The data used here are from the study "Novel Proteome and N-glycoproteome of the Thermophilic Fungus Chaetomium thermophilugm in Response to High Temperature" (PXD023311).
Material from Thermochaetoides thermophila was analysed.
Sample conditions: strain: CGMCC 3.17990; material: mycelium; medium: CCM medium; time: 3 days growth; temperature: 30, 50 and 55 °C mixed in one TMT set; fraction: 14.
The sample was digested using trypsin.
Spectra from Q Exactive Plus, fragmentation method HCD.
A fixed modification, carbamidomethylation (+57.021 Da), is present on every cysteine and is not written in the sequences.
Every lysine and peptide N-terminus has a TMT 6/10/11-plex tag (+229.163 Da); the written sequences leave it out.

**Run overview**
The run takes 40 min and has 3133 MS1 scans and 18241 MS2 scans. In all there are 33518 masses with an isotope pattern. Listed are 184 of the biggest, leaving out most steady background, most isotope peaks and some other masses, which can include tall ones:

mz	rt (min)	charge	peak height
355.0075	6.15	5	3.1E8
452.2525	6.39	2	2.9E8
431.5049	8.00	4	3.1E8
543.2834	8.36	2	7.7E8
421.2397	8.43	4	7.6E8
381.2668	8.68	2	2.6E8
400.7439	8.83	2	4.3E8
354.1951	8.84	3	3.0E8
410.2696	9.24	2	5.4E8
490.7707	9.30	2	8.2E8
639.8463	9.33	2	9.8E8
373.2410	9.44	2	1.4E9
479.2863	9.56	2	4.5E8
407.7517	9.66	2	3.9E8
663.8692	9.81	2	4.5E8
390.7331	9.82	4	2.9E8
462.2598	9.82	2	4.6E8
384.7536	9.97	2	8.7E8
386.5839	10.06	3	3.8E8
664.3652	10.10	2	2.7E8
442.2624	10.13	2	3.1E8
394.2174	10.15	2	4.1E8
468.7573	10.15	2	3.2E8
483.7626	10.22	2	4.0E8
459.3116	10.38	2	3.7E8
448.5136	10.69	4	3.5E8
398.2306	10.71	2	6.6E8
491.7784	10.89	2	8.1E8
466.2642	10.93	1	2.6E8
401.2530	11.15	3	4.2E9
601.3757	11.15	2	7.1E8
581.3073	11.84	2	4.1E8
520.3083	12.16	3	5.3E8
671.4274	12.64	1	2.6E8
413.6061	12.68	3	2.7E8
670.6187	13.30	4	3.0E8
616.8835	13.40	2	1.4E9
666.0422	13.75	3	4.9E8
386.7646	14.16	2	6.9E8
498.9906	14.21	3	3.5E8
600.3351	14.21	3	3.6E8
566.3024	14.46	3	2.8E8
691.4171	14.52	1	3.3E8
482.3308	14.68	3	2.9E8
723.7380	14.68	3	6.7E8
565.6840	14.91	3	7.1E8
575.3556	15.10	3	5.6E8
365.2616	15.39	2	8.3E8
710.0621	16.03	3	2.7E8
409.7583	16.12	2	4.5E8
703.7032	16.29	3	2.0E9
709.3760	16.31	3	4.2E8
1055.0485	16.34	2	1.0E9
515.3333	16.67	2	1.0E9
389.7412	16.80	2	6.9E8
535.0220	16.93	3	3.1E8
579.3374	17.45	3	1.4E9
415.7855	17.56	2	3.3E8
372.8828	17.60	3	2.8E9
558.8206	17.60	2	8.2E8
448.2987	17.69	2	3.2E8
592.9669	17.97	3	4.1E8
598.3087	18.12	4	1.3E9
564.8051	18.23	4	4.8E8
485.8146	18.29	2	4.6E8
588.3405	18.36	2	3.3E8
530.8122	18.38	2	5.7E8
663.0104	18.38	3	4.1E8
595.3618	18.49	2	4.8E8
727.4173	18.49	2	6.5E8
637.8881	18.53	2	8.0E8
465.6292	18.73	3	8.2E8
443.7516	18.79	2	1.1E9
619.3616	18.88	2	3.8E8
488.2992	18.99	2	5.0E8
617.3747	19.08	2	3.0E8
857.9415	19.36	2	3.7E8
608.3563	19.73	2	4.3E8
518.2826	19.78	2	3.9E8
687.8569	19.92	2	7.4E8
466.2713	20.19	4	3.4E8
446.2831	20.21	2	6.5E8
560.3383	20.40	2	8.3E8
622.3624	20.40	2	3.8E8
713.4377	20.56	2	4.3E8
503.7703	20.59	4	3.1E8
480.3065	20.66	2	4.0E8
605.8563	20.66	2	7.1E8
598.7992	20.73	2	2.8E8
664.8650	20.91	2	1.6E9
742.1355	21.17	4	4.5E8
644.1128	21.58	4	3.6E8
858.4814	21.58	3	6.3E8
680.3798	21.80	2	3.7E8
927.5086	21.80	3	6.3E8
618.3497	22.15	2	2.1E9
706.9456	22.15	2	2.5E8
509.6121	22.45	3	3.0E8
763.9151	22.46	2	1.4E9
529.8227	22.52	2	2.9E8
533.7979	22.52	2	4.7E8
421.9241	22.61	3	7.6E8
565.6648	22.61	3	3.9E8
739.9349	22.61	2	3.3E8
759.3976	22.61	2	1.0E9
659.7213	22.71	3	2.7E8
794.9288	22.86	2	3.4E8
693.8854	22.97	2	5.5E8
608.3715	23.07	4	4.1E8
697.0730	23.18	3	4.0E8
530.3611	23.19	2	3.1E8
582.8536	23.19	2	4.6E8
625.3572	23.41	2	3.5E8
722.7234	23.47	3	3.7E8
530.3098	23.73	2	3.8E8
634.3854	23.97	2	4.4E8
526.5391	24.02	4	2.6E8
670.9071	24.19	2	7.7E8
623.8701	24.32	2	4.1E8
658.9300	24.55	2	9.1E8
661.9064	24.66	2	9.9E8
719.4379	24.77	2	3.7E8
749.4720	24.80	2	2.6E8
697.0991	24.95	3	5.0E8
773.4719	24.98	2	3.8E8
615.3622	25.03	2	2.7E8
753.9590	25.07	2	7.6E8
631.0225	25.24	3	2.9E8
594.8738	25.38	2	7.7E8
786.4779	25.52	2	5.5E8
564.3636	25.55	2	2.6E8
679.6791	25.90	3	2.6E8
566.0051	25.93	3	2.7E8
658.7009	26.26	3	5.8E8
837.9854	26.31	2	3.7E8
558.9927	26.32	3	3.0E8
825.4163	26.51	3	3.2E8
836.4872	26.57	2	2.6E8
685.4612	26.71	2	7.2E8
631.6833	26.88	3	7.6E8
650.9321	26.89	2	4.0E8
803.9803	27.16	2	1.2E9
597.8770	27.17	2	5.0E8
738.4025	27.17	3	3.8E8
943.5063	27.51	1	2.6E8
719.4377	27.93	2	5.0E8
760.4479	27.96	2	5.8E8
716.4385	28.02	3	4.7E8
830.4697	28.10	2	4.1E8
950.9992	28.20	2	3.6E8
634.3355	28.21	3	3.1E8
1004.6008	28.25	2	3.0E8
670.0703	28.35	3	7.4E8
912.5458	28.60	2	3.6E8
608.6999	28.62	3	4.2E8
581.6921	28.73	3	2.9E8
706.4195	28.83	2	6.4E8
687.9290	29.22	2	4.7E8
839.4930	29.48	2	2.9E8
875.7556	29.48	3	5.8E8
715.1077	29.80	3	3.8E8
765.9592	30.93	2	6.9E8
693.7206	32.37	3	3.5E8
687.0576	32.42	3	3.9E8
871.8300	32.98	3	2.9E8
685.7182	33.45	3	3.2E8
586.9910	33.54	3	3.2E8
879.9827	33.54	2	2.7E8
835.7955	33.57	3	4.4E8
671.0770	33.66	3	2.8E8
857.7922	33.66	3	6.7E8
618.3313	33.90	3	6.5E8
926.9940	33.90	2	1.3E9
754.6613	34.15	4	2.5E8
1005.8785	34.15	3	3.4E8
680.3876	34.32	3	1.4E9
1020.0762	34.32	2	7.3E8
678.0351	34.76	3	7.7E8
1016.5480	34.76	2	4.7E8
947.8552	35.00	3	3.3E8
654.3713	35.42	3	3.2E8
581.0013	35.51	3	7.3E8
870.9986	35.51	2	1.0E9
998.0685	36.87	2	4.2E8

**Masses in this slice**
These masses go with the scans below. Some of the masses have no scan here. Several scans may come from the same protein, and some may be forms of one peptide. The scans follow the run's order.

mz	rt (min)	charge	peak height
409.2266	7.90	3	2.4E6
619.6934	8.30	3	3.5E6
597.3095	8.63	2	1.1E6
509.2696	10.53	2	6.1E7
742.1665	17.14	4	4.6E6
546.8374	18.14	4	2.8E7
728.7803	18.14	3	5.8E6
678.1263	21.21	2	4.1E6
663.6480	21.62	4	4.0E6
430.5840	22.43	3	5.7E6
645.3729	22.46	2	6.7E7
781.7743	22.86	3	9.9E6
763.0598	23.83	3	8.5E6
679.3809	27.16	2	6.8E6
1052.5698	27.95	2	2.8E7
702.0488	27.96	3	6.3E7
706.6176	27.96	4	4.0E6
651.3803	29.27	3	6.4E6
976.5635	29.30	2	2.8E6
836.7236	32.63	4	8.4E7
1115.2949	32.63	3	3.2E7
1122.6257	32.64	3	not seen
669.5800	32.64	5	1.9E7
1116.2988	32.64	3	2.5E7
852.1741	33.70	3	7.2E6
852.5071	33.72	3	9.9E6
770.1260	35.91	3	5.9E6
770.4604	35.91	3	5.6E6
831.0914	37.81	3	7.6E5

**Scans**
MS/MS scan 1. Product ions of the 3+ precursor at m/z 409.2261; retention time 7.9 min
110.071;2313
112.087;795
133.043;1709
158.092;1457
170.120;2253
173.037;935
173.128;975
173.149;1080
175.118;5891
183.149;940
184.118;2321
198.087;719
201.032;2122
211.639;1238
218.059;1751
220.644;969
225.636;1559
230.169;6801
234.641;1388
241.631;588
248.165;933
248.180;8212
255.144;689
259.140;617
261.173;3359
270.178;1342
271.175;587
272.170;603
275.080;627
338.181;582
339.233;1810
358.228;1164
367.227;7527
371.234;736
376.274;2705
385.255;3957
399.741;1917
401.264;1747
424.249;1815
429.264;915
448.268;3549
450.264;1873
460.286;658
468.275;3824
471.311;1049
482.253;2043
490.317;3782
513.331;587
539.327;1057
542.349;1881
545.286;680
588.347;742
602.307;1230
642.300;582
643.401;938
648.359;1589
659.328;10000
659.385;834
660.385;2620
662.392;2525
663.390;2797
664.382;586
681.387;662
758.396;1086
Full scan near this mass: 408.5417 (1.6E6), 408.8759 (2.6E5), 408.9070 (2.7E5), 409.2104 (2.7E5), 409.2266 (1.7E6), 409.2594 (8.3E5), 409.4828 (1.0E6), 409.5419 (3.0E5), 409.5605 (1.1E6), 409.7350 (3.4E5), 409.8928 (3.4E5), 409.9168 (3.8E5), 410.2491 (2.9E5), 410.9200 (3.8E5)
Peaks accounted for: 175.118 y1 +R | 385.255 y3 +PL | 545.286 y4 +C | 602.307 y5 +G | 659.328 y6 +G | 758.396 y7 +V | 367.227 b1 +H | 184.118 b1^2 | 468.275 b2 +T | 234.641 b2^2 | 681.387 b5 +VGG | 158.092 y1-NH3 | 271.175 y2-NH3 | 642.300 y6-NH3 | 450.264 b2-H2O | 225.636 b2-H2O^2 | 339.233 a1 | 218.059 internal GC | 275.080 internal GGC | 110.071 H immonium | 112.087 R-NH3 immonium | 133.043 C(cam) immonium | 230.169 intact tag
Rank 1: HTVGGCPLR (prob. 0.99)

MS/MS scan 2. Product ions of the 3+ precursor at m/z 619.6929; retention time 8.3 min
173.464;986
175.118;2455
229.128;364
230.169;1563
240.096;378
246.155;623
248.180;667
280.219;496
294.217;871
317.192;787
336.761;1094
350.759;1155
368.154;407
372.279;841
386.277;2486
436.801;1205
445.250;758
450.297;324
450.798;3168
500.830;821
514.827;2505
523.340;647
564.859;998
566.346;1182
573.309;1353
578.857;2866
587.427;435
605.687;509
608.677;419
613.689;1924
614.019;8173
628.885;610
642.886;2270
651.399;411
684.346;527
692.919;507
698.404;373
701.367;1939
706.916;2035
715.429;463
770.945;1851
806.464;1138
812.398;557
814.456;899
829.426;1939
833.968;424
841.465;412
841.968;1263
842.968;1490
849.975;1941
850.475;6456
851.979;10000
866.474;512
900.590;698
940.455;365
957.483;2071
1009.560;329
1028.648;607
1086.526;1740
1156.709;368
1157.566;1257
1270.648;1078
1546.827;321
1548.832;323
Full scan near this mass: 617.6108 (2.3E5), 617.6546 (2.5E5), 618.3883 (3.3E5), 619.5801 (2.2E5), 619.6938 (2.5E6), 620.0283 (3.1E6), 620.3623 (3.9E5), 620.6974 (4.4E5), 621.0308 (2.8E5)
Peaks accounted for: 175.118 y1 +R | 246.155 y2 +A | 317.192 y3 +A | 445.250 y4 +Q | 573.309 y5 +Q | 701.367 y6 +Q | 829.426 y7 +Q | 957.483 y8 +Q | 1086.526 y9 +E | 1157.566 y10 +A | 1270.648 y11 +L | 587.427 b1 +K | 294.217 b1^2 | 350.759 b2^2 +L | 386.277 b3^2 +A | 900.590 b4 +E | 450.798 b4^2 | 1028.648 b5 +Q | 514.827 b5^2 | 1156.709 b6 +Q | 578.857 b6^2 | 642.886 b7^2 +Q | 706.916 b8^2 +Q | 770.945 b9^2 +Q | 806.464 b10^2 +A | 229.128 y2-NH3 | 684.346 y6-NH3 | 812.398 y7-NH3 | 940.455 y8-NH3 | 698.404 b8-NH3^2 | 613.689 precursor-H2O^3 | 614.019 precursor-NH3^3 | 230.169 intact tag
Rank 1: KLAEQQQQQAAR (prob. 0.99)

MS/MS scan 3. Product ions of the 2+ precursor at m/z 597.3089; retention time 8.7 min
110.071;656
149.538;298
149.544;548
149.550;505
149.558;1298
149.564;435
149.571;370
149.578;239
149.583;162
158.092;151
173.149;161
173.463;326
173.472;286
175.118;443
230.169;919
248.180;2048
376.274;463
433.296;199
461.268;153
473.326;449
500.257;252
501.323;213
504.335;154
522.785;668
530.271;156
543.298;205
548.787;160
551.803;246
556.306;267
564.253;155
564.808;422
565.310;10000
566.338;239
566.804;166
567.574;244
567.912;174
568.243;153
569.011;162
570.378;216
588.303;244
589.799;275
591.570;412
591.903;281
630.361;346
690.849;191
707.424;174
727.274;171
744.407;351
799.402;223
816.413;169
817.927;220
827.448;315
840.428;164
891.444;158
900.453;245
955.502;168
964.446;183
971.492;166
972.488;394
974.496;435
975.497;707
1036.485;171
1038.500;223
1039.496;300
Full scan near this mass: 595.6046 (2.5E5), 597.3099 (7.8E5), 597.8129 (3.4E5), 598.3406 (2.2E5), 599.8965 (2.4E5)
Peaks accounted for: 175.118 y1 +R | 564.253 y5 | 501.323 b3 +TGL | 630.361 b4 +E | 744.407 b6 +GG | 891.444 b7 +M[Oxidation] | 158.092 y1-NH3 | 500.257 y5-CH4SO | 799.402 y8-CH4SO | 827.448 b7-CH4SO | 955.502 b8-CH4SO | 473.326 a3 | 565.310 precursor-CH4SO^2 | 588.303 precursor-H2O^2 | 230.169 intact tag
Rank 1: TGLEGGM[Oxidation]QR (prob. 0.90)

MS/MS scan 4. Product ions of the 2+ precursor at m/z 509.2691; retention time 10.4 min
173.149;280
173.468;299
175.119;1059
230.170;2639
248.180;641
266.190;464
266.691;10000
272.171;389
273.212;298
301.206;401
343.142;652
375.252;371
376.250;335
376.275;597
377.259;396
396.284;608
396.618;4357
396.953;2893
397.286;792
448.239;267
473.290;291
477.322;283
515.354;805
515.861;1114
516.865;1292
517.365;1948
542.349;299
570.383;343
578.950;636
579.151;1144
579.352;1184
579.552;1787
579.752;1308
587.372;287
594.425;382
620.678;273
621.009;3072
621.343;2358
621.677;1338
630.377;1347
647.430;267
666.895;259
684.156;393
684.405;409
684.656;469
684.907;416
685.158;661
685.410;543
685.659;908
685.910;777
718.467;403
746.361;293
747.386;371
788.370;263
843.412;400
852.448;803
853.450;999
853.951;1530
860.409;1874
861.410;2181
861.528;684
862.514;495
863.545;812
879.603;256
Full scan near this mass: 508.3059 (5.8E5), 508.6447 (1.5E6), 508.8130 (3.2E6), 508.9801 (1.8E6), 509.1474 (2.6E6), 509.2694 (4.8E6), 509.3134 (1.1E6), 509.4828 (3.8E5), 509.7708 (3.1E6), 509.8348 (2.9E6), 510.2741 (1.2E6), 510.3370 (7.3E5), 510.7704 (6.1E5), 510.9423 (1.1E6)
Peaks accounted for: -
Rank 1: no peptide assigned

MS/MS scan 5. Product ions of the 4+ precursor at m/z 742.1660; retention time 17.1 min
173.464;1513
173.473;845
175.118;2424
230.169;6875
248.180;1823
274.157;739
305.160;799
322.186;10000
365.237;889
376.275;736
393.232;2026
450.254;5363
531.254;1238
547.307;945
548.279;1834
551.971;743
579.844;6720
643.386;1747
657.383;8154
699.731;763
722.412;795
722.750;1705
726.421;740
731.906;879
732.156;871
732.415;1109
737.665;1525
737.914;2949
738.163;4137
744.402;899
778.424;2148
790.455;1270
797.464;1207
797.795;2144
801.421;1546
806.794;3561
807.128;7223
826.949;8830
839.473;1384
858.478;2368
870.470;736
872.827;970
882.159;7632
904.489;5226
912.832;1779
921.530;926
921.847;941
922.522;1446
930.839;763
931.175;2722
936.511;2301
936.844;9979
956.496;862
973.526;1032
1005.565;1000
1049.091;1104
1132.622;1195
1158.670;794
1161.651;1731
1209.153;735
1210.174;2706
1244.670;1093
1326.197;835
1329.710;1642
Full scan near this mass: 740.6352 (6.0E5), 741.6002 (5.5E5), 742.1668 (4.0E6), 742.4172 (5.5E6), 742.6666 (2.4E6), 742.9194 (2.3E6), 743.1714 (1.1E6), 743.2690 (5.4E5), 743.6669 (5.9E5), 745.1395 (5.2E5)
Peaks accounted for: 175.118 y1 +R | 322.186 y2 +F | 548.279 y4 +PE | 744.402 y6 +PV | 801.421 y7 +G | 1158.670 y8 +K | 579.844 y8^2 | 778.424 y12^2 | 826.949 y13^2 +P | 1049.091 y15^2 +SK | 699.731 y15^3 | 1161.651 y17^2 +PQ | 1210.174 y18^2 +P | 839.473 y19^3 +P | 858.478 y20^3 +G | 393.232 b1 +Y | 450.254 b2 +G | 547.307 b3 +P | 956.496 b7 | 657.383 b8^2 +K | 904.489 b13^2 | 722.412 b14^3 +K | 806.794 b17^3 +GPV | 882.159 b19^3 +PE | 931.175 b20^3 +F | 305.160 y2-NH3 | 531.254 y4-NH3 | 365.237 a1 | 737.665 precursor-H2O^4 | 737.914 precursor-NH3^4 | 230.169 intact tag | 722.750 b14^3 isotope | 738.163 precursor-NH3^4 isotope | 807.128 b17^3 isotope
Rank 1: YGPPPQSKPPANDKGPVPEFR (prob. 0.99)

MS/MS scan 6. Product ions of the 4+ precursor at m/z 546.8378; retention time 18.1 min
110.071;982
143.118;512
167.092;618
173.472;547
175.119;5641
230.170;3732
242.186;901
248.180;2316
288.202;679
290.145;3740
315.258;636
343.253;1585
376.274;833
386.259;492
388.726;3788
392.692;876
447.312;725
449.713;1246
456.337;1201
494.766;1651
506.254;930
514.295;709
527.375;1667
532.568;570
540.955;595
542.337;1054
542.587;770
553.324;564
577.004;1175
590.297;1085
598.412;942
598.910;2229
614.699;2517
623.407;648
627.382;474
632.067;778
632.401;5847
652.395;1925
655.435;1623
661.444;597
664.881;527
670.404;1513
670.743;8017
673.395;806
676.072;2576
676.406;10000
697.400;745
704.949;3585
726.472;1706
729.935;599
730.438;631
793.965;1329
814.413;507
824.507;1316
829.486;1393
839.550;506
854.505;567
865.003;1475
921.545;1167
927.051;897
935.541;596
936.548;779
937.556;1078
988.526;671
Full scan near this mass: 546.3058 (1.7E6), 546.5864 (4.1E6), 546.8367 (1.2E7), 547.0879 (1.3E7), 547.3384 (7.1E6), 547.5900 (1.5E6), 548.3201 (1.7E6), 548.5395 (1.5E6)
Peaks accounted for: 175.119 y1 +R | 290.145 y2 +D | 388.726 y4^2 +KE | 988.526 y6 +PD | 494.766 y6^2 | 673.395 y7^2 +K | 729.935 y8^2 +I | 793.965 y10^2 +GA | 829.486 y11^2 +A | 553.324 y11^3 | 865.003 y12^2 +A | 577.004 y12^3 | 921.545 y13^2 +L | 614.699 y13^3 | 343.253 b1 +L | 456.337 b2 +L | 527.375 b3 +A | 598.412 b4 +A | 655.435 b5 +G | 726.472 b6 +A | 839.550 b7 +I | 598.910 b8^2 +K | 704.949 b10^2 +PD | 632.401 b12^3 +KE | 670.743 b13^3 +D | 664.881 y7-NH3^2 | 315.258 a1 | 542.337 precursor-H2O^4 | 542.587 precursor-NH3^4 | 814.413 internal PDKED | 230.170 intact tag | 730.438 y8^2 isotope
Rank 1: LLAAGAIKPDKEDR (prob. 0.99)

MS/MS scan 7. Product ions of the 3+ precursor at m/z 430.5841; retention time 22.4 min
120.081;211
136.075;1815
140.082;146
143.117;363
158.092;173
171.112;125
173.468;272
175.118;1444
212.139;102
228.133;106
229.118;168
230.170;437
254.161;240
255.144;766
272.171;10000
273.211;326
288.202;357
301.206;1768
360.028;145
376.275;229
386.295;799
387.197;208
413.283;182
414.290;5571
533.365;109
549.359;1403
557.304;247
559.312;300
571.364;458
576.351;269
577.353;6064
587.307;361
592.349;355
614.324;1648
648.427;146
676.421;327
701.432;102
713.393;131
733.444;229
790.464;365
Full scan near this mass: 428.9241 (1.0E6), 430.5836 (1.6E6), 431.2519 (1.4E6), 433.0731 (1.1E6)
Peaks accounted for: 175.118 y1 +R | 272.171 y2 +P | 387.197 y3 +D | 557.304 y5 +GL | 614.324 y6 +G | 713.393 y7 +V | 301.206 b1 +A | 414.290 b2 +L | 577.353 b3 +Y | 676.421 b4 +V | 733.444 b5 +G | 790.464 b6 +G | 158.092 y1-NH3 | 254.161 y2-H2O | 255.144 y2-NH3 | 273.211 a1 | 386.295 a2 | 549.359 a3 | 648.427 a4 | 143.117 internal GL-CO | 171.112 internal GL | 228.133 internal GGL | 229.118 internal LD | 136.075 Y immonium | 230.170 intact tag
Rank 1: ALYVGGLDPR (prob. 0.99)

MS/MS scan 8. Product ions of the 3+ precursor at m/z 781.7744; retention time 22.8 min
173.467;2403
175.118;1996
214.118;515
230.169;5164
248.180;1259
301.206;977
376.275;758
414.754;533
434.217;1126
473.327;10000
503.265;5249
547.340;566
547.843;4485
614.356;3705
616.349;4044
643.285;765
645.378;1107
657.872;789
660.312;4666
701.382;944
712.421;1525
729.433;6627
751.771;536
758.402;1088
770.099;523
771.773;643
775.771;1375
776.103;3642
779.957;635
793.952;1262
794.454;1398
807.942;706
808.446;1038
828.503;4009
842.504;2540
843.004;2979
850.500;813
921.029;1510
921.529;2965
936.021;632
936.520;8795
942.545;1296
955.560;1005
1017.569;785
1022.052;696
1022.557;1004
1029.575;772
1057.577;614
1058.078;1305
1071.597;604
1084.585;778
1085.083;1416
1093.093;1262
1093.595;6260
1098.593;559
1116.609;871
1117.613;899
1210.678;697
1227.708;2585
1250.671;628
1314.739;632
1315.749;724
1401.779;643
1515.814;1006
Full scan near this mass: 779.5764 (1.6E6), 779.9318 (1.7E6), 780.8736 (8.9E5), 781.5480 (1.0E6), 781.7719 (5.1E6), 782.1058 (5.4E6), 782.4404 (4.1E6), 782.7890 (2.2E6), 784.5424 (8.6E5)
Peaks accounted for: 175.118 y1 +R | 434.217 y3 +VC | 660.312 y5 +PE | 1017.569 y6 +K | 1227.708 y8 +PL | 614.356 y8^2 | 1314.739 y9 +S | 657.872 y9^2 | 1401.779 y10 +S | 701.382 y10^2 | 1515.814 y11 +N | 758.402 y11^2 | 807.942 y12^2 +V | 921.029 y14^2 +LL | 1022.052 y16^2 +SD | 301.206 b1 +A | 503.265 b3 +SD | 616.349 b4 +L | 729.433 b5 +L | 828.503 b6 +V | 942.545 b7 +N | 1029.575 b8 +S | 1116.609 b9 +S | 842.504 b12^2 +PLK | 955.560 b14^2 +PE | 643.285 y5-NH3 | 1210.678 y8-NH3 | 1098.593 b9-H2O | 775.771 precursor-H2O^3 | 776.103 precursor-NH3^3 | 214.118 internal VN | 230.169 intact tag | 808.446 y12^2 isotope | 843.004 b12^2 isotope | 921.529 y14^2 isotope | 1022.557 y16^2 isotope | 1117.613 b9 isotope | 1315.749 y9 isotope
Rank 1: ASDLLVNSSPLKPEVCR (prob. 0.99)

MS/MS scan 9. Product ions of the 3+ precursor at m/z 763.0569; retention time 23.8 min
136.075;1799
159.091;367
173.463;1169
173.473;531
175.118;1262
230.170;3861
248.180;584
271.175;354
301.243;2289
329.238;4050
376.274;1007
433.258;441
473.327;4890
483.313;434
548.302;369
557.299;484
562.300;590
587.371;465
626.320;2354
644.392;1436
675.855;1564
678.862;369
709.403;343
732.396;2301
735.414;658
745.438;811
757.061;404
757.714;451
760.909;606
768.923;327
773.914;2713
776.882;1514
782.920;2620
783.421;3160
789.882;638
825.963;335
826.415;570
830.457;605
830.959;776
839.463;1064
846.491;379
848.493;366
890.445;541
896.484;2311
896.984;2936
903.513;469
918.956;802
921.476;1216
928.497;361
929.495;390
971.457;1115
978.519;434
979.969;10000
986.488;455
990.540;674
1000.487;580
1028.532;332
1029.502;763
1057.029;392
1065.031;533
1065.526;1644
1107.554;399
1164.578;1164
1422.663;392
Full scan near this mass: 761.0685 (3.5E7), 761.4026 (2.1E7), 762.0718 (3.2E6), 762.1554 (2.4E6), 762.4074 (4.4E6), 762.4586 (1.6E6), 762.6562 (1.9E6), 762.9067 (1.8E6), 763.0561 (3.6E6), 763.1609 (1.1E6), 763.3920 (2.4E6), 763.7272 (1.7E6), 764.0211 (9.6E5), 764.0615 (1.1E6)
Peaks accounted for: 175.118 y1 +R | 735.414 y6 | 921.476 y8 +GE | 1107.554 y9 +W | 1164.578 y10 +G | 1422.663 y12 +EE | 789.882 y13^2 +R | 979.969 y17^2 | 329.238 b1 +V | 483.313 b3 +PG | 709.403 b5 +PE | 433.258 b6^2 +R | 562.300 b8^2 +EE | 776.882 b12^2 | 826.415 b13^2 +V | 890.445 b14^2 +Q | 918.956 b15^2 +G | 1000.487 b16^2 +Y | 1057.029 b17^2 +L | 271.175 y2-NH3 | 971.457 y17-NH3^2 | 301.243 a1 | 757.061 precursor-H2O^3 | 136.075 Y immonium | 159.091 W immonium | 230.170 intact tag
Rank 1: VPGPEREEGWGEVQGYLR (prob. 0.99)

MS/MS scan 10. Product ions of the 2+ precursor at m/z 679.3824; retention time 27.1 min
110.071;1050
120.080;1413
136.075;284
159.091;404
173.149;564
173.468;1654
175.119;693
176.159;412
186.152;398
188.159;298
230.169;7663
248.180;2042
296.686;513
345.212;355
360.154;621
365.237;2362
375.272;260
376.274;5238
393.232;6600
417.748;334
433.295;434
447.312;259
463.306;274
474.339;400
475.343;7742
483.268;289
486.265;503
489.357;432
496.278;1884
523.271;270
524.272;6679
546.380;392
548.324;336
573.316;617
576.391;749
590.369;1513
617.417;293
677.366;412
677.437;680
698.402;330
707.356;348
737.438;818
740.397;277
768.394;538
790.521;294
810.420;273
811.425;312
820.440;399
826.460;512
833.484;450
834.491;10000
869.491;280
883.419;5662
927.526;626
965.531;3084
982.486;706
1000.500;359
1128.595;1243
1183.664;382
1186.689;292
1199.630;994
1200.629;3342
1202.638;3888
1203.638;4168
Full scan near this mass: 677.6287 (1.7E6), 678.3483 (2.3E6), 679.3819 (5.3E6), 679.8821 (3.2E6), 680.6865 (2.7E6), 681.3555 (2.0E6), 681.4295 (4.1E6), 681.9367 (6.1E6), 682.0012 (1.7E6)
Peaks accounted for: 376.274 y1 +K | 475.343 y2 +V | 590.369 y3 +D | 737.438 y4 +F | 834.491 y5 +P | 417.748 y5^2 | 965.531 y6 +M | 483.268 y6^2 | 393.232 b1 +Y | 524.272 b2 +M | 768.394 b4 +PF | 883.419 b5 +D | 982.486 b6 +V | 365.237 a1 | 496.278 a2 | 740.397 a4 | 360.154 internal PFD | 120.080 F immonium | 136.075 Y immonium | 230.169 intact tag
Rank 1: YMPFDVK (prob. 0.99)

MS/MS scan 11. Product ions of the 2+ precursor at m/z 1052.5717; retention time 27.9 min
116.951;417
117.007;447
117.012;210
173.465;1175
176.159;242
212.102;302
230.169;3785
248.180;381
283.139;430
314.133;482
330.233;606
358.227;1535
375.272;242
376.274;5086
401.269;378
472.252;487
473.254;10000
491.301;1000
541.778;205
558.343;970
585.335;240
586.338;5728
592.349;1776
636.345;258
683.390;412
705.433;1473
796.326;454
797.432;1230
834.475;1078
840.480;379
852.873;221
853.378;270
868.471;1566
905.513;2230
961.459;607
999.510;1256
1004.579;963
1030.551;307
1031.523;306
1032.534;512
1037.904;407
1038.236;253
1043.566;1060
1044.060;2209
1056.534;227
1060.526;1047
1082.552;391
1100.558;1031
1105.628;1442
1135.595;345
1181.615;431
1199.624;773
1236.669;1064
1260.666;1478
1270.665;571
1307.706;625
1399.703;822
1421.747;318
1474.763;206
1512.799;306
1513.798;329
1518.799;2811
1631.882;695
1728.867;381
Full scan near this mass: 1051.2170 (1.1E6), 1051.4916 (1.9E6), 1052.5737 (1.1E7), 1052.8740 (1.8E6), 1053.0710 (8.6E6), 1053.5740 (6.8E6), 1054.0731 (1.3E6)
Peaks accounted for: 376.274 y1 +K | 491.301 y2 +D | 592.349 y3 +T | 705.433 y4 +I | 834.475 y5 +E | 905.513 y6 +A | 1004.579 y7 +V | 1105.628 y8 +T | 1236.669 y9 +M | 1307.706 y10 +A | 1421.747 y11 +N | 1518.799 y12 +P | 1631.882 y13 +L | 358.227 b1 +Q | 473.254 b2 +D | 586.338 b3 +L | 683.390 b4 +P | 797.432 b5 +N | 868.471 b6 +A | 999.510 b7 +M | 1100.558 b8 +T | 1199.624 b9 +V | 1270.665 b10 +A | 1399.703 b11 +E | 1512.799 b12 +I | 1728.867 b14 +TD | 1082.552 b8-H2O | 1181.615 b9-H2O | 330.233 a1 | 558.343 a3 | 840.480 a6 | 1043.566 precursor-H2O^2 | 1044.060 precursor-NH3^2 | 212.102 internal PN | 283.139 internal PNA | 230.169 intact tag | 1513.798 b12 isotope
Rank 1: QDLPNAMTVAEITDK (prob. 0.99)

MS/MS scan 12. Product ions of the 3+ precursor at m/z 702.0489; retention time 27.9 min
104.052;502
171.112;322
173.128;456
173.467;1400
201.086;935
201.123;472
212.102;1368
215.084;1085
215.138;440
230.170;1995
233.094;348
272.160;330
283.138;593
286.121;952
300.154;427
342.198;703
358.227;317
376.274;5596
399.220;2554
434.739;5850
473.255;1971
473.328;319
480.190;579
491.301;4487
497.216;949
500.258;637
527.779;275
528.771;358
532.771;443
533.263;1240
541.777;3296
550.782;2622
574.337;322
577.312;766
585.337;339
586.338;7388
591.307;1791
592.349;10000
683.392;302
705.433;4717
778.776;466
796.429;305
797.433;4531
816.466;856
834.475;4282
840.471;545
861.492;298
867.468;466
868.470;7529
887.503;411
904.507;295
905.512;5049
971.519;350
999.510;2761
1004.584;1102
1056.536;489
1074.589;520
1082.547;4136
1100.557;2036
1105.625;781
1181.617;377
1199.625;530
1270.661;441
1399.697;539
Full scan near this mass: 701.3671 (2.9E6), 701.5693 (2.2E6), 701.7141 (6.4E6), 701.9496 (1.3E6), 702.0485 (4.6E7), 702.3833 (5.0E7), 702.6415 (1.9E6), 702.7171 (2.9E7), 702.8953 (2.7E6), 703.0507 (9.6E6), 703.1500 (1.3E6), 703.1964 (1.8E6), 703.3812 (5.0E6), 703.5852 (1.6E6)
The same neutral mass as scan 11, at another charge and at about the same time. Shared peaks include that scan's y1, y2, y3, y4, y5, y6, y7 and y8.
Peaks accounted for: 376.274 y1 +K | 491.301 y2 +D | 592.349 y3 +T | 705.433 y4 +I | 834.475 y5 +E | 905.512 y6 +A | 1004.584 y7 +V | 1105.625 y8 +T | 358.227 b1 +Q | 473.255 b2 +D | 586.338 b3 +L | 683.392 b4 +P | 797.433 b5 +N | 868.470 b6 +A | 999.510 b7 +M | 1100.557 b8 +T | 1199.625 b9 +V | 1270.661 b10 +A | 1399.697 b11 +E | 574.337 y3-H2O | 816.466 y5-H2O | 887.503 y6-H2O | 1082.547 b8-H2O | 1181.617 b9-H2O | 840.471 a6 | 971.519 a7 | 171.112 internal VA | 173.128 internal TV-CO | 201.086 internal AE | 201.123 internal TV | 212.102 internal PN | 215.084 internal MT-H2O | 215.138 internal IT | 233.094 internal MT | 272.160 internal TVA | 283.138 internal PNA | 300.154 internal VAE | 104.052 M immonium | 230.170 intact tag
Rank 1: QDLPNAMTVAEITDK (prob. 0.99)

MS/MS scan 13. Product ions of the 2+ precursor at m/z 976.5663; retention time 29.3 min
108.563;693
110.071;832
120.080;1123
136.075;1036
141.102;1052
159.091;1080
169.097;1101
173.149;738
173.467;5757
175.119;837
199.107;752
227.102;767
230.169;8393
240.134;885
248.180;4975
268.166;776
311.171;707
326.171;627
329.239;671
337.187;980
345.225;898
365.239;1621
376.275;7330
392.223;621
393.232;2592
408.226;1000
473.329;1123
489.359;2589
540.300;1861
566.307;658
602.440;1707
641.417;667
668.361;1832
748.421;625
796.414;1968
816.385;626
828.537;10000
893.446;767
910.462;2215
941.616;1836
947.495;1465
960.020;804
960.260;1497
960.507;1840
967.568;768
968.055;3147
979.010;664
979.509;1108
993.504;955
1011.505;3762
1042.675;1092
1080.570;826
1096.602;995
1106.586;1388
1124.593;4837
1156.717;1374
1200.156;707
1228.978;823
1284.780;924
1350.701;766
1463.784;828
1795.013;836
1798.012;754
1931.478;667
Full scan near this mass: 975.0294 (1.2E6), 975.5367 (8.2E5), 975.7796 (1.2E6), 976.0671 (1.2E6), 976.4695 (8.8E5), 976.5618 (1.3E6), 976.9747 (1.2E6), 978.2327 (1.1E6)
Peaks accounted for: 376.275 y1 +K | 489.359 y2 +I | 602.440 y3 +I | 828.537 y5 +PE | 941.616 y6 +L | 1042.675 y7 +T | 1156.717 y8 +N | 1284.780 y9 +Q | 393.232 b1 +Y | 540.300 b2 +F | 668.361 b3 +Q | 796.414 b4 +Q | 910.462 b5 +N | 1011.505 b6 +T | 1124.593 b7 +L | 1350.701 b9 +PE | 1463.784 b10 +I | 893.446 b5-NH3 | 993.504 b6-H2O | 1106.586 b7-H2O | 365.239 a1 | 1096.602 a7 | 967.568 precursor-H2O^2 | 968.055 precursor-NH3^2 | 199.107 internal PE-CO | 227.102 internal PE | 120.080 F immonium | 136.075 Y immonium | 230.169 intact tag
Rank 1: YFQQNTLPEIIK (prob. 0.99)

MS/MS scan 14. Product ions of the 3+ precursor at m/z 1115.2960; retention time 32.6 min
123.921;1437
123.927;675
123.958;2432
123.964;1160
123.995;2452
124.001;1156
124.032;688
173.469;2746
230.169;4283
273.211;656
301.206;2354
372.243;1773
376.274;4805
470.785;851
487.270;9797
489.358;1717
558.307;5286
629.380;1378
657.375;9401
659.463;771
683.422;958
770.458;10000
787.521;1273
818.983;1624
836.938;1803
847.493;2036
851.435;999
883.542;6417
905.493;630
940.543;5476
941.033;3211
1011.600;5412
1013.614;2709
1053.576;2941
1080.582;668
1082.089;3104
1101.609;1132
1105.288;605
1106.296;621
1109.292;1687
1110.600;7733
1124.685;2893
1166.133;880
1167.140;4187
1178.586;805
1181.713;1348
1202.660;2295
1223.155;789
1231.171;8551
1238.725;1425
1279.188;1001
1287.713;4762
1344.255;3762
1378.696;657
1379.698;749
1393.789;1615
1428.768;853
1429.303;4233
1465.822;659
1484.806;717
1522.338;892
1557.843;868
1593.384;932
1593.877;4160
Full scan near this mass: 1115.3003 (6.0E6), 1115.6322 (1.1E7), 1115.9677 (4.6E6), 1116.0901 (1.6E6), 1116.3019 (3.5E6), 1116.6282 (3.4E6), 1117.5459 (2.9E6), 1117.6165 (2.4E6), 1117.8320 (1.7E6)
Peaks accounted for: 376.274 y1 +K | 489.358 y2 +L | 659.463 y4 +GL | 787.521 y5 +Q | 1013.614 y7 +PE | 683.422 y10^2 +PVR | 818.983 y13^2 +PSS | 847.493 y14^2 +G | 1053.576 y17^2 +PEW | 1082.089 y18^2 +G | 1110.600 y19^2 +G | 1167.140 y20^2 +I | 1202.660 y21^2 +A | 1231.171 y22^2 +G | 1287.713 y23^2 +L | 1344.255 y24^2 +L | 1393.789 y25^2 +V | 1429.303 y26^2 +A | 1522.338 y28^2 +AD | 301.206 b1 +A | 372.243 b2 +A | 487.270 b3 +D | 558.307 b4 +A | 657.375 b5 +V | 770.458 b6 +L | 883.542 b7 +L | 1011.600 b9 +GA | 1124.685 b10 +I | 1181.713 b11 +G | 1238.725 b12 +G | 1166.133 b22^2 | 1279.188 b24^2 +PE | 1484.806 b28^2 | 273.211 a1 | 629.380 a5 | 1109.292 precursor-H2O^3 | 230.169 intact tag
Rank 1: AADAVLLGAIGGPEWGPSSPVRPEQGLLK (prob. 0.99)

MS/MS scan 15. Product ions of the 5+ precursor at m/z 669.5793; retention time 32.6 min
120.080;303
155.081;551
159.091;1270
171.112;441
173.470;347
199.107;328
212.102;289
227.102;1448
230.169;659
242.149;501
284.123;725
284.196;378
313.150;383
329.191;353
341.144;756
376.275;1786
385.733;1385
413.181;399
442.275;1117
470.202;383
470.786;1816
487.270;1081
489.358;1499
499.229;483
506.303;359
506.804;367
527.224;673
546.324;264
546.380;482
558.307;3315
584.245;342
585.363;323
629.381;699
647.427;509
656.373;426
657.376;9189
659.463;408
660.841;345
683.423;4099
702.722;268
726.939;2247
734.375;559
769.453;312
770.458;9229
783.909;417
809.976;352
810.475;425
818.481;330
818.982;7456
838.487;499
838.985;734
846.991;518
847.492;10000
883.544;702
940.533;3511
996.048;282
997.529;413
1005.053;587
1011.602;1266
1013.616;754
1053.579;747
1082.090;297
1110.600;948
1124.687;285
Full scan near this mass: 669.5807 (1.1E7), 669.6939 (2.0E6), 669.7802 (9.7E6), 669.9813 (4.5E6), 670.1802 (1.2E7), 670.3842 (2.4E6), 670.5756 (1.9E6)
The same neutral mass as scan 14, in a different charge state and at about the same time. The peaks in common include that scan's y4, y7, y10^2, y13^2, y14^2, y17^2, y18^2 and y19^2.
Peaks accounted for: 376.275 y1 +K | 489.358 y2 +L | 659.463 y4 +GL | 1013.616 y7 +PEQ | 585.363 y8^2 +R | 683.423 y10^2 +PV | 726.939 y11^2 +S | 818.982 y13^2 +PS | 546.324 y13^3 | 847.492 y14^2 +G | 940.533 y15^2 +W | 1005.053 y16^2 +E | 1053.579 y17^2 +P | 702.722 y17^3 | 1082.090 y18^2 +G | 1110.600 y19^2 +G | 487.270 b3 +AAD | 558.307 b4 +A | 657.376 b5 +V | 770.458 b6 +L | 883.544 b7 +L | 1011.602 b9 +GA | 1124.687 b10 +I | 809.976 y13-H2O^2 | 810.475 y13-NH3^2 | 838.487 y14-H2O^2 | 838.985 y14-NH3^2 | 996.048 y16-H2O^2 | 629.381 a5 | 155.081 internal GP | 171.112 internal AV | 199.107 internal PE-CO | 212.102 internal GGP | 227.102 internal PE | 242.149 internal LGA | 284.123 internal GPE | 284.196 internal AVL | 341.144 internal GGPE | 413.181 internal PEW | 470.202 internal GPEW | 159.091 W immonium | 230.169 intact tag
Rank 1: AADAVLLGAIGGPEWGPSSPVRPEQGLLK (prob. 0.99)

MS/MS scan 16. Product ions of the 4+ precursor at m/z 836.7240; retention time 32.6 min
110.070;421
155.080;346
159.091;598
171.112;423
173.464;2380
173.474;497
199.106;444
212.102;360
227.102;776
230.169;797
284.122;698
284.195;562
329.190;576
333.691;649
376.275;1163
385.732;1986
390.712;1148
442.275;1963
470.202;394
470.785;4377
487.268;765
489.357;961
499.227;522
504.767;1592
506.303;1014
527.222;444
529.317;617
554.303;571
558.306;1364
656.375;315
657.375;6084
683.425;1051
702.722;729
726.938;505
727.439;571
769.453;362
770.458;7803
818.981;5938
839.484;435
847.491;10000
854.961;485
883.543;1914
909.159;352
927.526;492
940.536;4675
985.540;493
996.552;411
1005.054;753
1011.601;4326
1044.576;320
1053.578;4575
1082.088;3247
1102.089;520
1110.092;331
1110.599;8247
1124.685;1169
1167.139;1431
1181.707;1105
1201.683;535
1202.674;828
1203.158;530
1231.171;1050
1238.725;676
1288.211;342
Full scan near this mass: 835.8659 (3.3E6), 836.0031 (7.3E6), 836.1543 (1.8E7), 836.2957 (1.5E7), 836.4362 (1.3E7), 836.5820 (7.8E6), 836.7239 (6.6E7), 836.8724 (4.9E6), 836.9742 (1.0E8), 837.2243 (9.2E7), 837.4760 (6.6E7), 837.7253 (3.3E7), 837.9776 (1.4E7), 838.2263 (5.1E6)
The same neutral mass as scan 14, in a different charge state and at about the same time. The peaks in common include that scan's y10^2, y13^2, y14^2, y17^2, y18^2, y19^2, y20^2 and y22^2.
Peaks accounted for: 376.275 y1 +K | 489.357 y2 +L | 683.425 y10^2 | 726.938 y11^2 +S | 818.981 y13^2 +PS | 847.491 y14^2 +G | 940.536 y15^2 +W | 1005.054 y16^2 +E | 1053.578 y17^2 +P | 702.722 y17^3 | 1082.088 y18^2 +G | 1110.599 y19^2 +G | 1167.139 y20^2 +I | 1231.171 y22^2 +GA | 487.268 b3 +AAD | 558.306 b4 +A | 657.375 b5 +V | 770.458 b6 +L | 883.543 b7 +L | 1011.601 b9 +GA | 1124.685 b10 +I | 1181.707 b11 +G | 1238.725 b12 +G | 1044.576 y17-H2O^2 | 1102.089 y19-NH3^2 | 155.080 internal GP | 171.112 internal AV | 199.106 internal PE-CO | 212.102 internal GGP | 227.102 internal PE | 284.122 internal GPE | 284.195 internal AVL | 470.202 internal GPEW | 159.091 W immonium | 230.169 intact tag | 727.439 y11^2 isotope
Rank 1: AADAVLLGAIGGPEWGPSSPVRPEQGLLK (prob. 0.99)

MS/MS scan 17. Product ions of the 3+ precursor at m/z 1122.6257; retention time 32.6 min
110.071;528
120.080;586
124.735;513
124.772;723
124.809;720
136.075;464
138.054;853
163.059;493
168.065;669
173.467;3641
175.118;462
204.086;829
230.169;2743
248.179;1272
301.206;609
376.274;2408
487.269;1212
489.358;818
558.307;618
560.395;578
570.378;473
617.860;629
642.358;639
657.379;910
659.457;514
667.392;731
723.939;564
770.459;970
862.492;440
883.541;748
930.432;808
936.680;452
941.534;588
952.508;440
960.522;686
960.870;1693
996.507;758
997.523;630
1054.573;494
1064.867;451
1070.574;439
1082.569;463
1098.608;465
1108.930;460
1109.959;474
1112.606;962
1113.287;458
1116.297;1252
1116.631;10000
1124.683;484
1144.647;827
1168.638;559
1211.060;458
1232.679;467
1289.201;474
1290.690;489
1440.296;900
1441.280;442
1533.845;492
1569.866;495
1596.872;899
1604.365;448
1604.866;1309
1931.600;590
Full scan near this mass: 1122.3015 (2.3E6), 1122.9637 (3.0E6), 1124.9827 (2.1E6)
Peaks accounted for: 376.274 y1 +K | 489.358 y2 +L | 659.457 y4 +GL | 1440.296 y26^2 | 301.206 b1 +A | 487.269 b3 +AD | 558.307 b4 +A | 657.379 b5 +V | 770.459 b6 +L | 883.541 b7 +L | 1124.683 b10 +GAI | 230.169 intact tag
Rank 1: AADAVLLGAIGGPEWGPSSPVRPEQGLLK plus a sodium ion in place of a proton (+21.982 Da), site not determined (prob. 0.40)

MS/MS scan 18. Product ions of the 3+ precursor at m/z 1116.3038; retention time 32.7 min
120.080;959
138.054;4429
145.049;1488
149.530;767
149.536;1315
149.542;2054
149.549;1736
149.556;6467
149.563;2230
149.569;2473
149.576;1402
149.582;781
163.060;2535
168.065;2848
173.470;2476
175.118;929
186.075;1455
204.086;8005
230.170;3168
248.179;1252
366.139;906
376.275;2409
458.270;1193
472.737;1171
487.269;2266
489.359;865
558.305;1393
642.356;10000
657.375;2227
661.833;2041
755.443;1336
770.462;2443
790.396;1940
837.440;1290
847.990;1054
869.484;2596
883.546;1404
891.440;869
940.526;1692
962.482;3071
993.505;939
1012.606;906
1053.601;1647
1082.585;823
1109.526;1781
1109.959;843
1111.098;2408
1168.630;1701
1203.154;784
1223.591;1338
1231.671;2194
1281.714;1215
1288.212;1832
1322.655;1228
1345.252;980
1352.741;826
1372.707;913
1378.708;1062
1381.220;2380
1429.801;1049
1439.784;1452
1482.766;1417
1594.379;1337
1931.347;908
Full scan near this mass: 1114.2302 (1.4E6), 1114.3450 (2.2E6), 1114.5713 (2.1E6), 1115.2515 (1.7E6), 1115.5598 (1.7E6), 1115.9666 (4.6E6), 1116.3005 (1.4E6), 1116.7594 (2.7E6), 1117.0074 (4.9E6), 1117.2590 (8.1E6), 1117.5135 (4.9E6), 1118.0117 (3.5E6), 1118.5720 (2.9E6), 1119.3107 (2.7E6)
Peaks accounted for: 376.275 y1 +K | 489.359 y2 +L | 847.990 y14^2 | 1082.585 y18^2 | 1111.098 y19^2 +G | 1203.154 y21^2 +AI | 1231.671 y22^2 +G | 1288.212 y23^2 +L | 1429.801 y26^2 +AVL | 487.269 b3 +AAD | 558.305 b4 +A | 657.375 b5 +V | 770.462 b6 +L | 883.546 b7 +L | 1109.959 precursor-NH3^3 | 230.170 intact tag
Rank 1: AADAVLLGAIGGPEWGPSSPVRPEQ[Deamidated]GLLK selected as M+2 (prob. 0.90)

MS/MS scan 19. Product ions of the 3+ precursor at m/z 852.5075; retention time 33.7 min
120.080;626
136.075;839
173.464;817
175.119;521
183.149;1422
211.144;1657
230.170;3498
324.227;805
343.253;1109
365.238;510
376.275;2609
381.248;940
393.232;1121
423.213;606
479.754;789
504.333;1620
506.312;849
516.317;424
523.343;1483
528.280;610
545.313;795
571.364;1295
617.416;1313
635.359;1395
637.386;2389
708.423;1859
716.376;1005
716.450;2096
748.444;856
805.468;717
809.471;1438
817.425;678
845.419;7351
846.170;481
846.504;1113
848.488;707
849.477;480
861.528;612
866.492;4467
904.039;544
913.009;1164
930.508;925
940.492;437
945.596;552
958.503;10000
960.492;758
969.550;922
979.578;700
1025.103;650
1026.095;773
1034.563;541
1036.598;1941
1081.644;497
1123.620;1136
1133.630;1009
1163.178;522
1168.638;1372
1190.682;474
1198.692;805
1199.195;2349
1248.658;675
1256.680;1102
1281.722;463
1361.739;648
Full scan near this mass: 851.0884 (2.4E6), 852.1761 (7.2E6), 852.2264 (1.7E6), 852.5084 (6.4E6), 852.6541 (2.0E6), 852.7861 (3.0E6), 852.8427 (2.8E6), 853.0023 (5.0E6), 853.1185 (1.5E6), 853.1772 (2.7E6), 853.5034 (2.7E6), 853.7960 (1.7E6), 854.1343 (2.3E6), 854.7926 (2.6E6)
Peaks accounted for: 376.275 y1 +K | 504.333 y3 +GA | 617.416 y4 +I | 945.596 y7 +TNI | 716.450 y9^2 +KE | 904.039 y12^2 +LFD | 1025.103 y14^2 +EI | 1081.644 y15^2 +I | 393.232 b1 +Y | 506.312 b2 +I | 635.359 b3 +E | 748.444 b4 +I | 861.528 b5 +L | 1123.620 b7 +FD | 805.468 b9^2 +KE | 913.009 b11^2 +TN | 969.550 b12^2 +I | 1026.095 b13^2 +I | 365.238 a1 | 846.170 precursor-H2O^3 | 846.504 precursor-NH3^3 | 120.080 F immonium | 136.075 Y immonium | 230.170 intact tag
Rank 1: YIEILFDKETNIIGAK selected as M+1 (prob. 0.99)

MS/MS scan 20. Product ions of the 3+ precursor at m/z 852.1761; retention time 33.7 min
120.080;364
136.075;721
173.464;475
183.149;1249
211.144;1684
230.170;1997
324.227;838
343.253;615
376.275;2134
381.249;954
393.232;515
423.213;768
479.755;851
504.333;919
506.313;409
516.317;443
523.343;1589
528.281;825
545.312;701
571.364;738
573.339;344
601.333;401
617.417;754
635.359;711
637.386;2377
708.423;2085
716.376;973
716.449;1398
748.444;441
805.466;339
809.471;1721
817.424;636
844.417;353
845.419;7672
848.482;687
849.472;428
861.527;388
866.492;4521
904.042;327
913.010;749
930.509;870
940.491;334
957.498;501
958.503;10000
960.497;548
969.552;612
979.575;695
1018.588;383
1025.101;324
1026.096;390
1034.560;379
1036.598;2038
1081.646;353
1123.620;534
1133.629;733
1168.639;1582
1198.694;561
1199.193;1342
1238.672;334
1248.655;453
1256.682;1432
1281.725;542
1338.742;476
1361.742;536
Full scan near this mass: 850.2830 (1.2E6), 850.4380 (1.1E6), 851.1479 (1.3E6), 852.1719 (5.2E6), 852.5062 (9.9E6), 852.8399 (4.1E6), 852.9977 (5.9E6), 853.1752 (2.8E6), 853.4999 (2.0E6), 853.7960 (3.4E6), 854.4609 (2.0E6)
Peaks accounted for: 376.275 y1 +K | 504.333 y3 +GA | 617.417 y4 +I | 716.449 y9^2 | 904.042 y12^2 +LFD | 1025.101 y14^2 +EI | 1081.646 y15^2 +I | 393.232 b1 +Y | 506.313 b2 +I | 635.359 b3 +E | 748.444 b4 +I | 861.527 b5 +L | 1123.620 b7 +FD | 805.466 b9^2 +KE | 913.010 b11^2 +TN | 969.552 b12^2 +I | 1026.096 b13^2 +I | 120.080 F immonium | 136.075 Y immonium | 230.170 intact tag
Rank 1: YIEILFDKETNIIGAK (prob. 0.99)
Looks chimeric with: LIDVSLAQEAIFR/2 at m/z 852.50, with 571.364 b3 | 1034.560 y9 | 1133.629 y10 | 1248.655 y11 | 1361.742 y12

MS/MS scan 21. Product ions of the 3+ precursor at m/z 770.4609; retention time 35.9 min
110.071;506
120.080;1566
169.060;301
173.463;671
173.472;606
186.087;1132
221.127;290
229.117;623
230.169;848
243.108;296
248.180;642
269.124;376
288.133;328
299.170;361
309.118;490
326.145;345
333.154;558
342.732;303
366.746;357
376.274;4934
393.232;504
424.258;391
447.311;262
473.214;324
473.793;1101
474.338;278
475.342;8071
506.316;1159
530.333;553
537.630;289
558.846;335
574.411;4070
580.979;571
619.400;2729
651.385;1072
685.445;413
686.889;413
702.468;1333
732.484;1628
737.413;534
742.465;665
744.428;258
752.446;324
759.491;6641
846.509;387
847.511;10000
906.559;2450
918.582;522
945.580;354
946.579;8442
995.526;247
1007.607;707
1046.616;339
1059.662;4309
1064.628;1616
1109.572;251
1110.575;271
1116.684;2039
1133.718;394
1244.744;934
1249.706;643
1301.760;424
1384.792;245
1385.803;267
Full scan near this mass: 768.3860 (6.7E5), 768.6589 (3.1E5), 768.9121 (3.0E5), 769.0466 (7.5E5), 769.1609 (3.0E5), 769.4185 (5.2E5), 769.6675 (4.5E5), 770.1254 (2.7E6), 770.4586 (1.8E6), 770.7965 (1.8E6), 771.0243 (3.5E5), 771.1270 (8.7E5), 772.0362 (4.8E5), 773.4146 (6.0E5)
Peaks accounted for: 376.274 y1 +K | 475.342 y2 +V | 574.411 y3 +V | 702.468 y4 +Q | 759.491 y5 +G | 906.559 y6 +F | 1007.607 y7 +T | 1064.628 y8 +G | 1249.706 y10 +GQ | 393.232 b1 +Y | 506.316 b2 +L | 619.400 b3 +I | 732.484 b4 +L | 847.511 b5 +D | 946.579 b6 +V | 1059.662 b7 +L | 1116.684 b8 +G | 1244.744 b9 +Q | 1301.760 b10 +G | 685.445 y4-NH3 | 742.465 y5-NH3 | 1046.616 y8-H2O | 1384.792 b11-H2O | 918.582 a6 | 186.087 internal GQ | 229.117 internal LD | 243.108 internal GQG | 299.170 internal LGQ | 333.154 internal FGQ | 120.080 F immonium | 230.169 intact tag | 1385.803 b11-H2O isotope
Rank 1: YLILDVLGQGTFGQVVK selected as M+1 (prob. 0.99)

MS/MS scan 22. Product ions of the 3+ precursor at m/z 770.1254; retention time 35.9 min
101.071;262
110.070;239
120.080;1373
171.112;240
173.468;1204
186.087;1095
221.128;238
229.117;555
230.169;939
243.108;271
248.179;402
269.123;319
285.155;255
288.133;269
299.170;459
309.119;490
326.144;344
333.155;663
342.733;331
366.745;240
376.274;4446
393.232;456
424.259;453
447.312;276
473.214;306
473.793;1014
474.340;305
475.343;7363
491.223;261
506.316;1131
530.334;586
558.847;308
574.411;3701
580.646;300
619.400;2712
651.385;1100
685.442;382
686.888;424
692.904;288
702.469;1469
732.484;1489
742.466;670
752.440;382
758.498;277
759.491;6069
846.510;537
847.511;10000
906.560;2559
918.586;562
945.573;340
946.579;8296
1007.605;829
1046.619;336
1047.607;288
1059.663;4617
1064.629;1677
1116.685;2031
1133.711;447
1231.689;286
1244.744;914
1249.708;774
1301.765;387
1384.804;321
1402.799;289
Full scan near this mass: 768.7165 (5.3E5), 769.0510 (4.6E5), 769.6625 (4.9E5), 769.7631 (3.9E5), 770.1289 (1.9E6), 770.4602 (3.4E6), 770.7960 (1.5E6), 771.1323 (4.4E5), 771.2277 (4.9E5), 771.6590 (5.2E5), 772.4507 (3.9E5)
Peaks accounted for: 376.274 y1 +K | 475.343 y2 +V | 574.411 y3 +V | 702.469 y4 +Q | 759.491 y5 +G | 906.560 y6 +F | 1007.605 y7 +T | 1064.629 y8 +G | 1249.708 y10 +GQ | 393.232 b1 +Y | 506.316 b2 +L | 619.400 b3 +I | 732.484 b4 +L | 847.511 b5 +D | 946.579 b6 +V | 1059.663 b7 +L | 1116.685 b8 +G | 1244.744 b9 +Q | 1301.765 b10 +G | 1402.799 b11 +T | 685.442 y4-NH3 | 742.466 y5-NH3 | 1046.619 y8-H2O | 1047.607 y8-NH3 | 1231.689 y10-H2O | 1384.804 b11-H2O | 918.586 a6 | 171.112 internal LG | 186.087 internal GQ | 229.117 internal LD | 243.108 internal GQG | 285.155 internal GQV | 299.170 internal LGQ | 333.155 internal FGQ | 101.071 Q immonium | 120.080 F immonium | 230.169 intact tag
Rank 1: YLILDVLGQGTFGQVVK (prob. 0.99)

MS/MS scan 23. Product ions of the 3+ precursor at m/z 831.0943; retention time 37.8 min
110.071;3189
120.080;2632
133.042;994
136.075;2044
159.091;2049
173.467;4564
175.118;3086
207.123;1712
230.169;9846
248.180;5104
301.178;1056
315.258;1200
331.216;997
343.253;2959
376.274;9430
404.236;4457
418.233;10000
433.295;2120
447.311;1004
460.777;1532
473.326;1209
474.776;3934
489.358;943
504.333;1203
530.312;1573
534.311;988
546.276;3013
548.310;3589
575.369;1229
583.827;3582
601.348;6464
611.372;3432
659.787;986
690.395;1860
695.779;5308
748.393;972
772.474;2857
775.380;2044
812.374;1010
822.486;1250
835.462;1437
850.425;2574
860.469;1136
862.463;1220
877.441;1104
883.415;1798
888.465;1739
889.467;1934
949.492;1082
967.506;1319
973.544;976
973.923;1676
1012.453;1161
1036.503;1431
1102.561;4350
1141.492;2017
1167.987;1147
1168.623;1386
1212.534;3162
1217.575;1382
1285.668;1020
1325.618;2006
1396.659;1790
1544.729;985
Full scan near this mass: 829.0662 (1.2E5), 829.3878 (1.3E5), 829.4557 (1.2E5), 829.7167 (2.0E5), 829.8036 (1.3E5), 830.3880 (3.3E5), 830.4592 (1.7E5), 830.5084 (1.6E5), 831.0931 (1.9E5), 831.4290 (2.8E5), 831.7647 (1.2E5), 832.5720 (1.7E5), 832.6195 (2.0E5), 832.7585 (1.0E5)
Peaks accounted for: 175.118 y1 +R | 812.374 y6 | 883.415 y7 +A | 1012.453 y8 +E | 1141.492 y9 +E | 1212.534 y10 +A | 1325.618 y11 +I | 1396.659 y12 +A | 530.312 b3 +ATQ | 601.348 b4 +A | 835.462 b6 +PH | 418.233 b6^2 | 474.776 b7^2 +L | 548.310 b8^2 +F | 583.827 b9^2 +A | 1036.503 y18-H2O^2 | 110.071 H immonium | 120.080 F immonium | 230.169 intact tag
Rank 1: ATQAPHLFAIAEEAFMDMLR (prob. 0.98)

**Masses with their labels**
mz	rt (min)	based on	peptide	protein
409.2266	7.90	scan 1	HTVGGCPLR	Fumarylacetoacetase (G0S971)
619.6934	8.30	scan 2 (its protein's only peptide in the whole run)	KLAEQQQQQAAR	cyclin-dependent kinase (G0SFI9) (rests on one peptide)
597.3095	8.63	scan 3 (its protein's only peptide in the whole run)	TGLEGGM[Oxidation]QR	Amine oxidase (G0S2D0) (rests on one peptide)
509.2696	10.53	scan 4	unknown	-
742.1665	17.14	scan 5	YGPPPQSKPPANDKGPVPEFR	Serine-threonine protein kinase-like protein (G0SFP5)
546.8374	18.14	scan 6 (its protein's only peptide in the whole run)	LLAAGAIKPDKEDR	Putative UPF0658 golgi apparatus membrane protein (G0SHW5) (rests on one peptide)
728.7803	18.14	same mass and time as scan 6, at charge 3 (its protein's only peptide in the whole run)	LLAAGAIKPDKEDR	Putative UPF0658 golgi apparatus membrane protein (G0SHW5) (rests on one peptide)
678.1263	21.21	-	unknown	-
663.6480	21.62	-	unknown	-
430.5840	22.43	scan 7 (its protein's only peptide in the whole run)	ALYVGGLDPR	Putative polyadenylated RNA protein (G0SFK3) (rests on one peptide)
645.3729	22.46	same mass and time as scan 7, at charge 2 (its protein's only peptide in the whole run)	ALYVGGLDPR	Putative polyadenylated RNA protein (G0SFK3) (rests on one peptide)
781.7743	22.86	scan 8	ASDLLVNSSPLKPEVCR	3-isopropylmalate dehydrogenase (G0S522)
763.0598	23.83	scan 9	VPGPEREEGWGEVQGYLR	Fumarylacetoacetase (G0S971)
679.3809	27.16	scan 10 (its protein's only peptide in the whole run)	YMPFDVK	Aldehyde dehydrogenase (G0S999) (rests on one peptide)
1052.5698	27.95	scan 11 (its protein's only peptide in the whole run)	QDLPNAMTVAEITDK	ADP-ribosylation factor (G0SCQ5) (rests on one peptide)
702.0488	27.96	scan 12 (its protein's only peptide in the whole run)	QDLPNAMTVAEITDK	ADP-ribosylation factor (G0SCQ5) (rests on one peptide)
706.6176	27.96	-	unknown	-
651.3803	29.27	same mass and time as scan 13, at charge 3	YFQQNTLPEIIK	Serine-threonine protein kinase-like protein (G0SFP5)
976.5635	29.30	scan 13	YFQQNTLPEIIK	Serine-threonine protein kinase-like protein (G0SFP5)
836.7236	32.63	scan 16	AADAVLLGAIGGPEWGPSSPVRPEQGLLK	3-isopropylmalate dehydrogenase (G0S522)
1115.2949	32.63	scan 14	AADAVLLGAIGGPEWGPSSPVRPEQGLLK	3-isopropylmalate dehydrogenase (G0S522)
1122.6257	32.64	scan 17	AADAVLLGAIGGPEWGPSSPVRPEQGLLK plus a sodium ion in place of a proton (+21.982 Da), site not determined (only a guess)	3-isopropylmalate dehydrogenase (G0S522), if the peptide is right
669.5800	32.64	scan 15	AADAVLLGAIGGPEWGPSSPVRPEQGLLK	3-isopropylmalate dehydrogenase (G0S522)
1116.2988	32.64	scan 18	AADAVLLGAIGGPEWGPSSPVRPEQ[Deamidated]GLLK selected as M+2	3-isopropylmalate dehydrogenase (G0S522)
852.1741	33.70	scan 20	YIEILFDKETNIIGAK	Putative myosin MYO2 protein (G0S7G6)
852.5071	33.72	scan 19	YIEILFDKETNIIGAK selected as M+1	Putative myosin MYO2 protein (G0S7G6)
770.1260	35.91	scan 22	YLILDVLGQGTFGQVVK	Serine-threonine protein kinase-like protein (G0SFP5)
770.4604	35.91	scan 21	YLILDVLGQGTFGQVVK selected as M+1	Serine-threonine protein kinase-like protein (G0SFP5)
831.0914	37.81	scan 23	ATQAPHLFAIAEEAFMDMLR	Putative myosin MYO2 protein (G0S7G6)

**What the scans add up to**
- Scans 1 and 9: 2 peptides of Fumarylacetoacetase (CTHT_0044780, G0S971, Chaetomium thermophilum). These scans cover residues 290-307 and 353-361 of its 440 residues.
- Scans 5, 13, 21 and 22: 3 peptides of Serine-threonine protein kinase-like protein (CTHT_0071600, G0SFP5, Chaetomium thermophilum). These scans cover residues 311-331, 430-446 and 699-710 of its 1016 residues.
- Scans 8, 14, 15, 16 and 18: 2 peptides of 3-isopropylmalate dehydrogenase (CTHT_0023800, G0S522, Chaetomium thermophilum). These scans cover residues 855-883 and 900-916 of its 1155 residues. Scan 17 may belong here too.
- Scans 19, 20 and 23: 2 peptides of Putative myosin MYO2 protein (CTHT_0028070, G0S7G6, Chaetomium thermophilum). These scans cover residues 138-157 and 239-254 of its 1597 residues.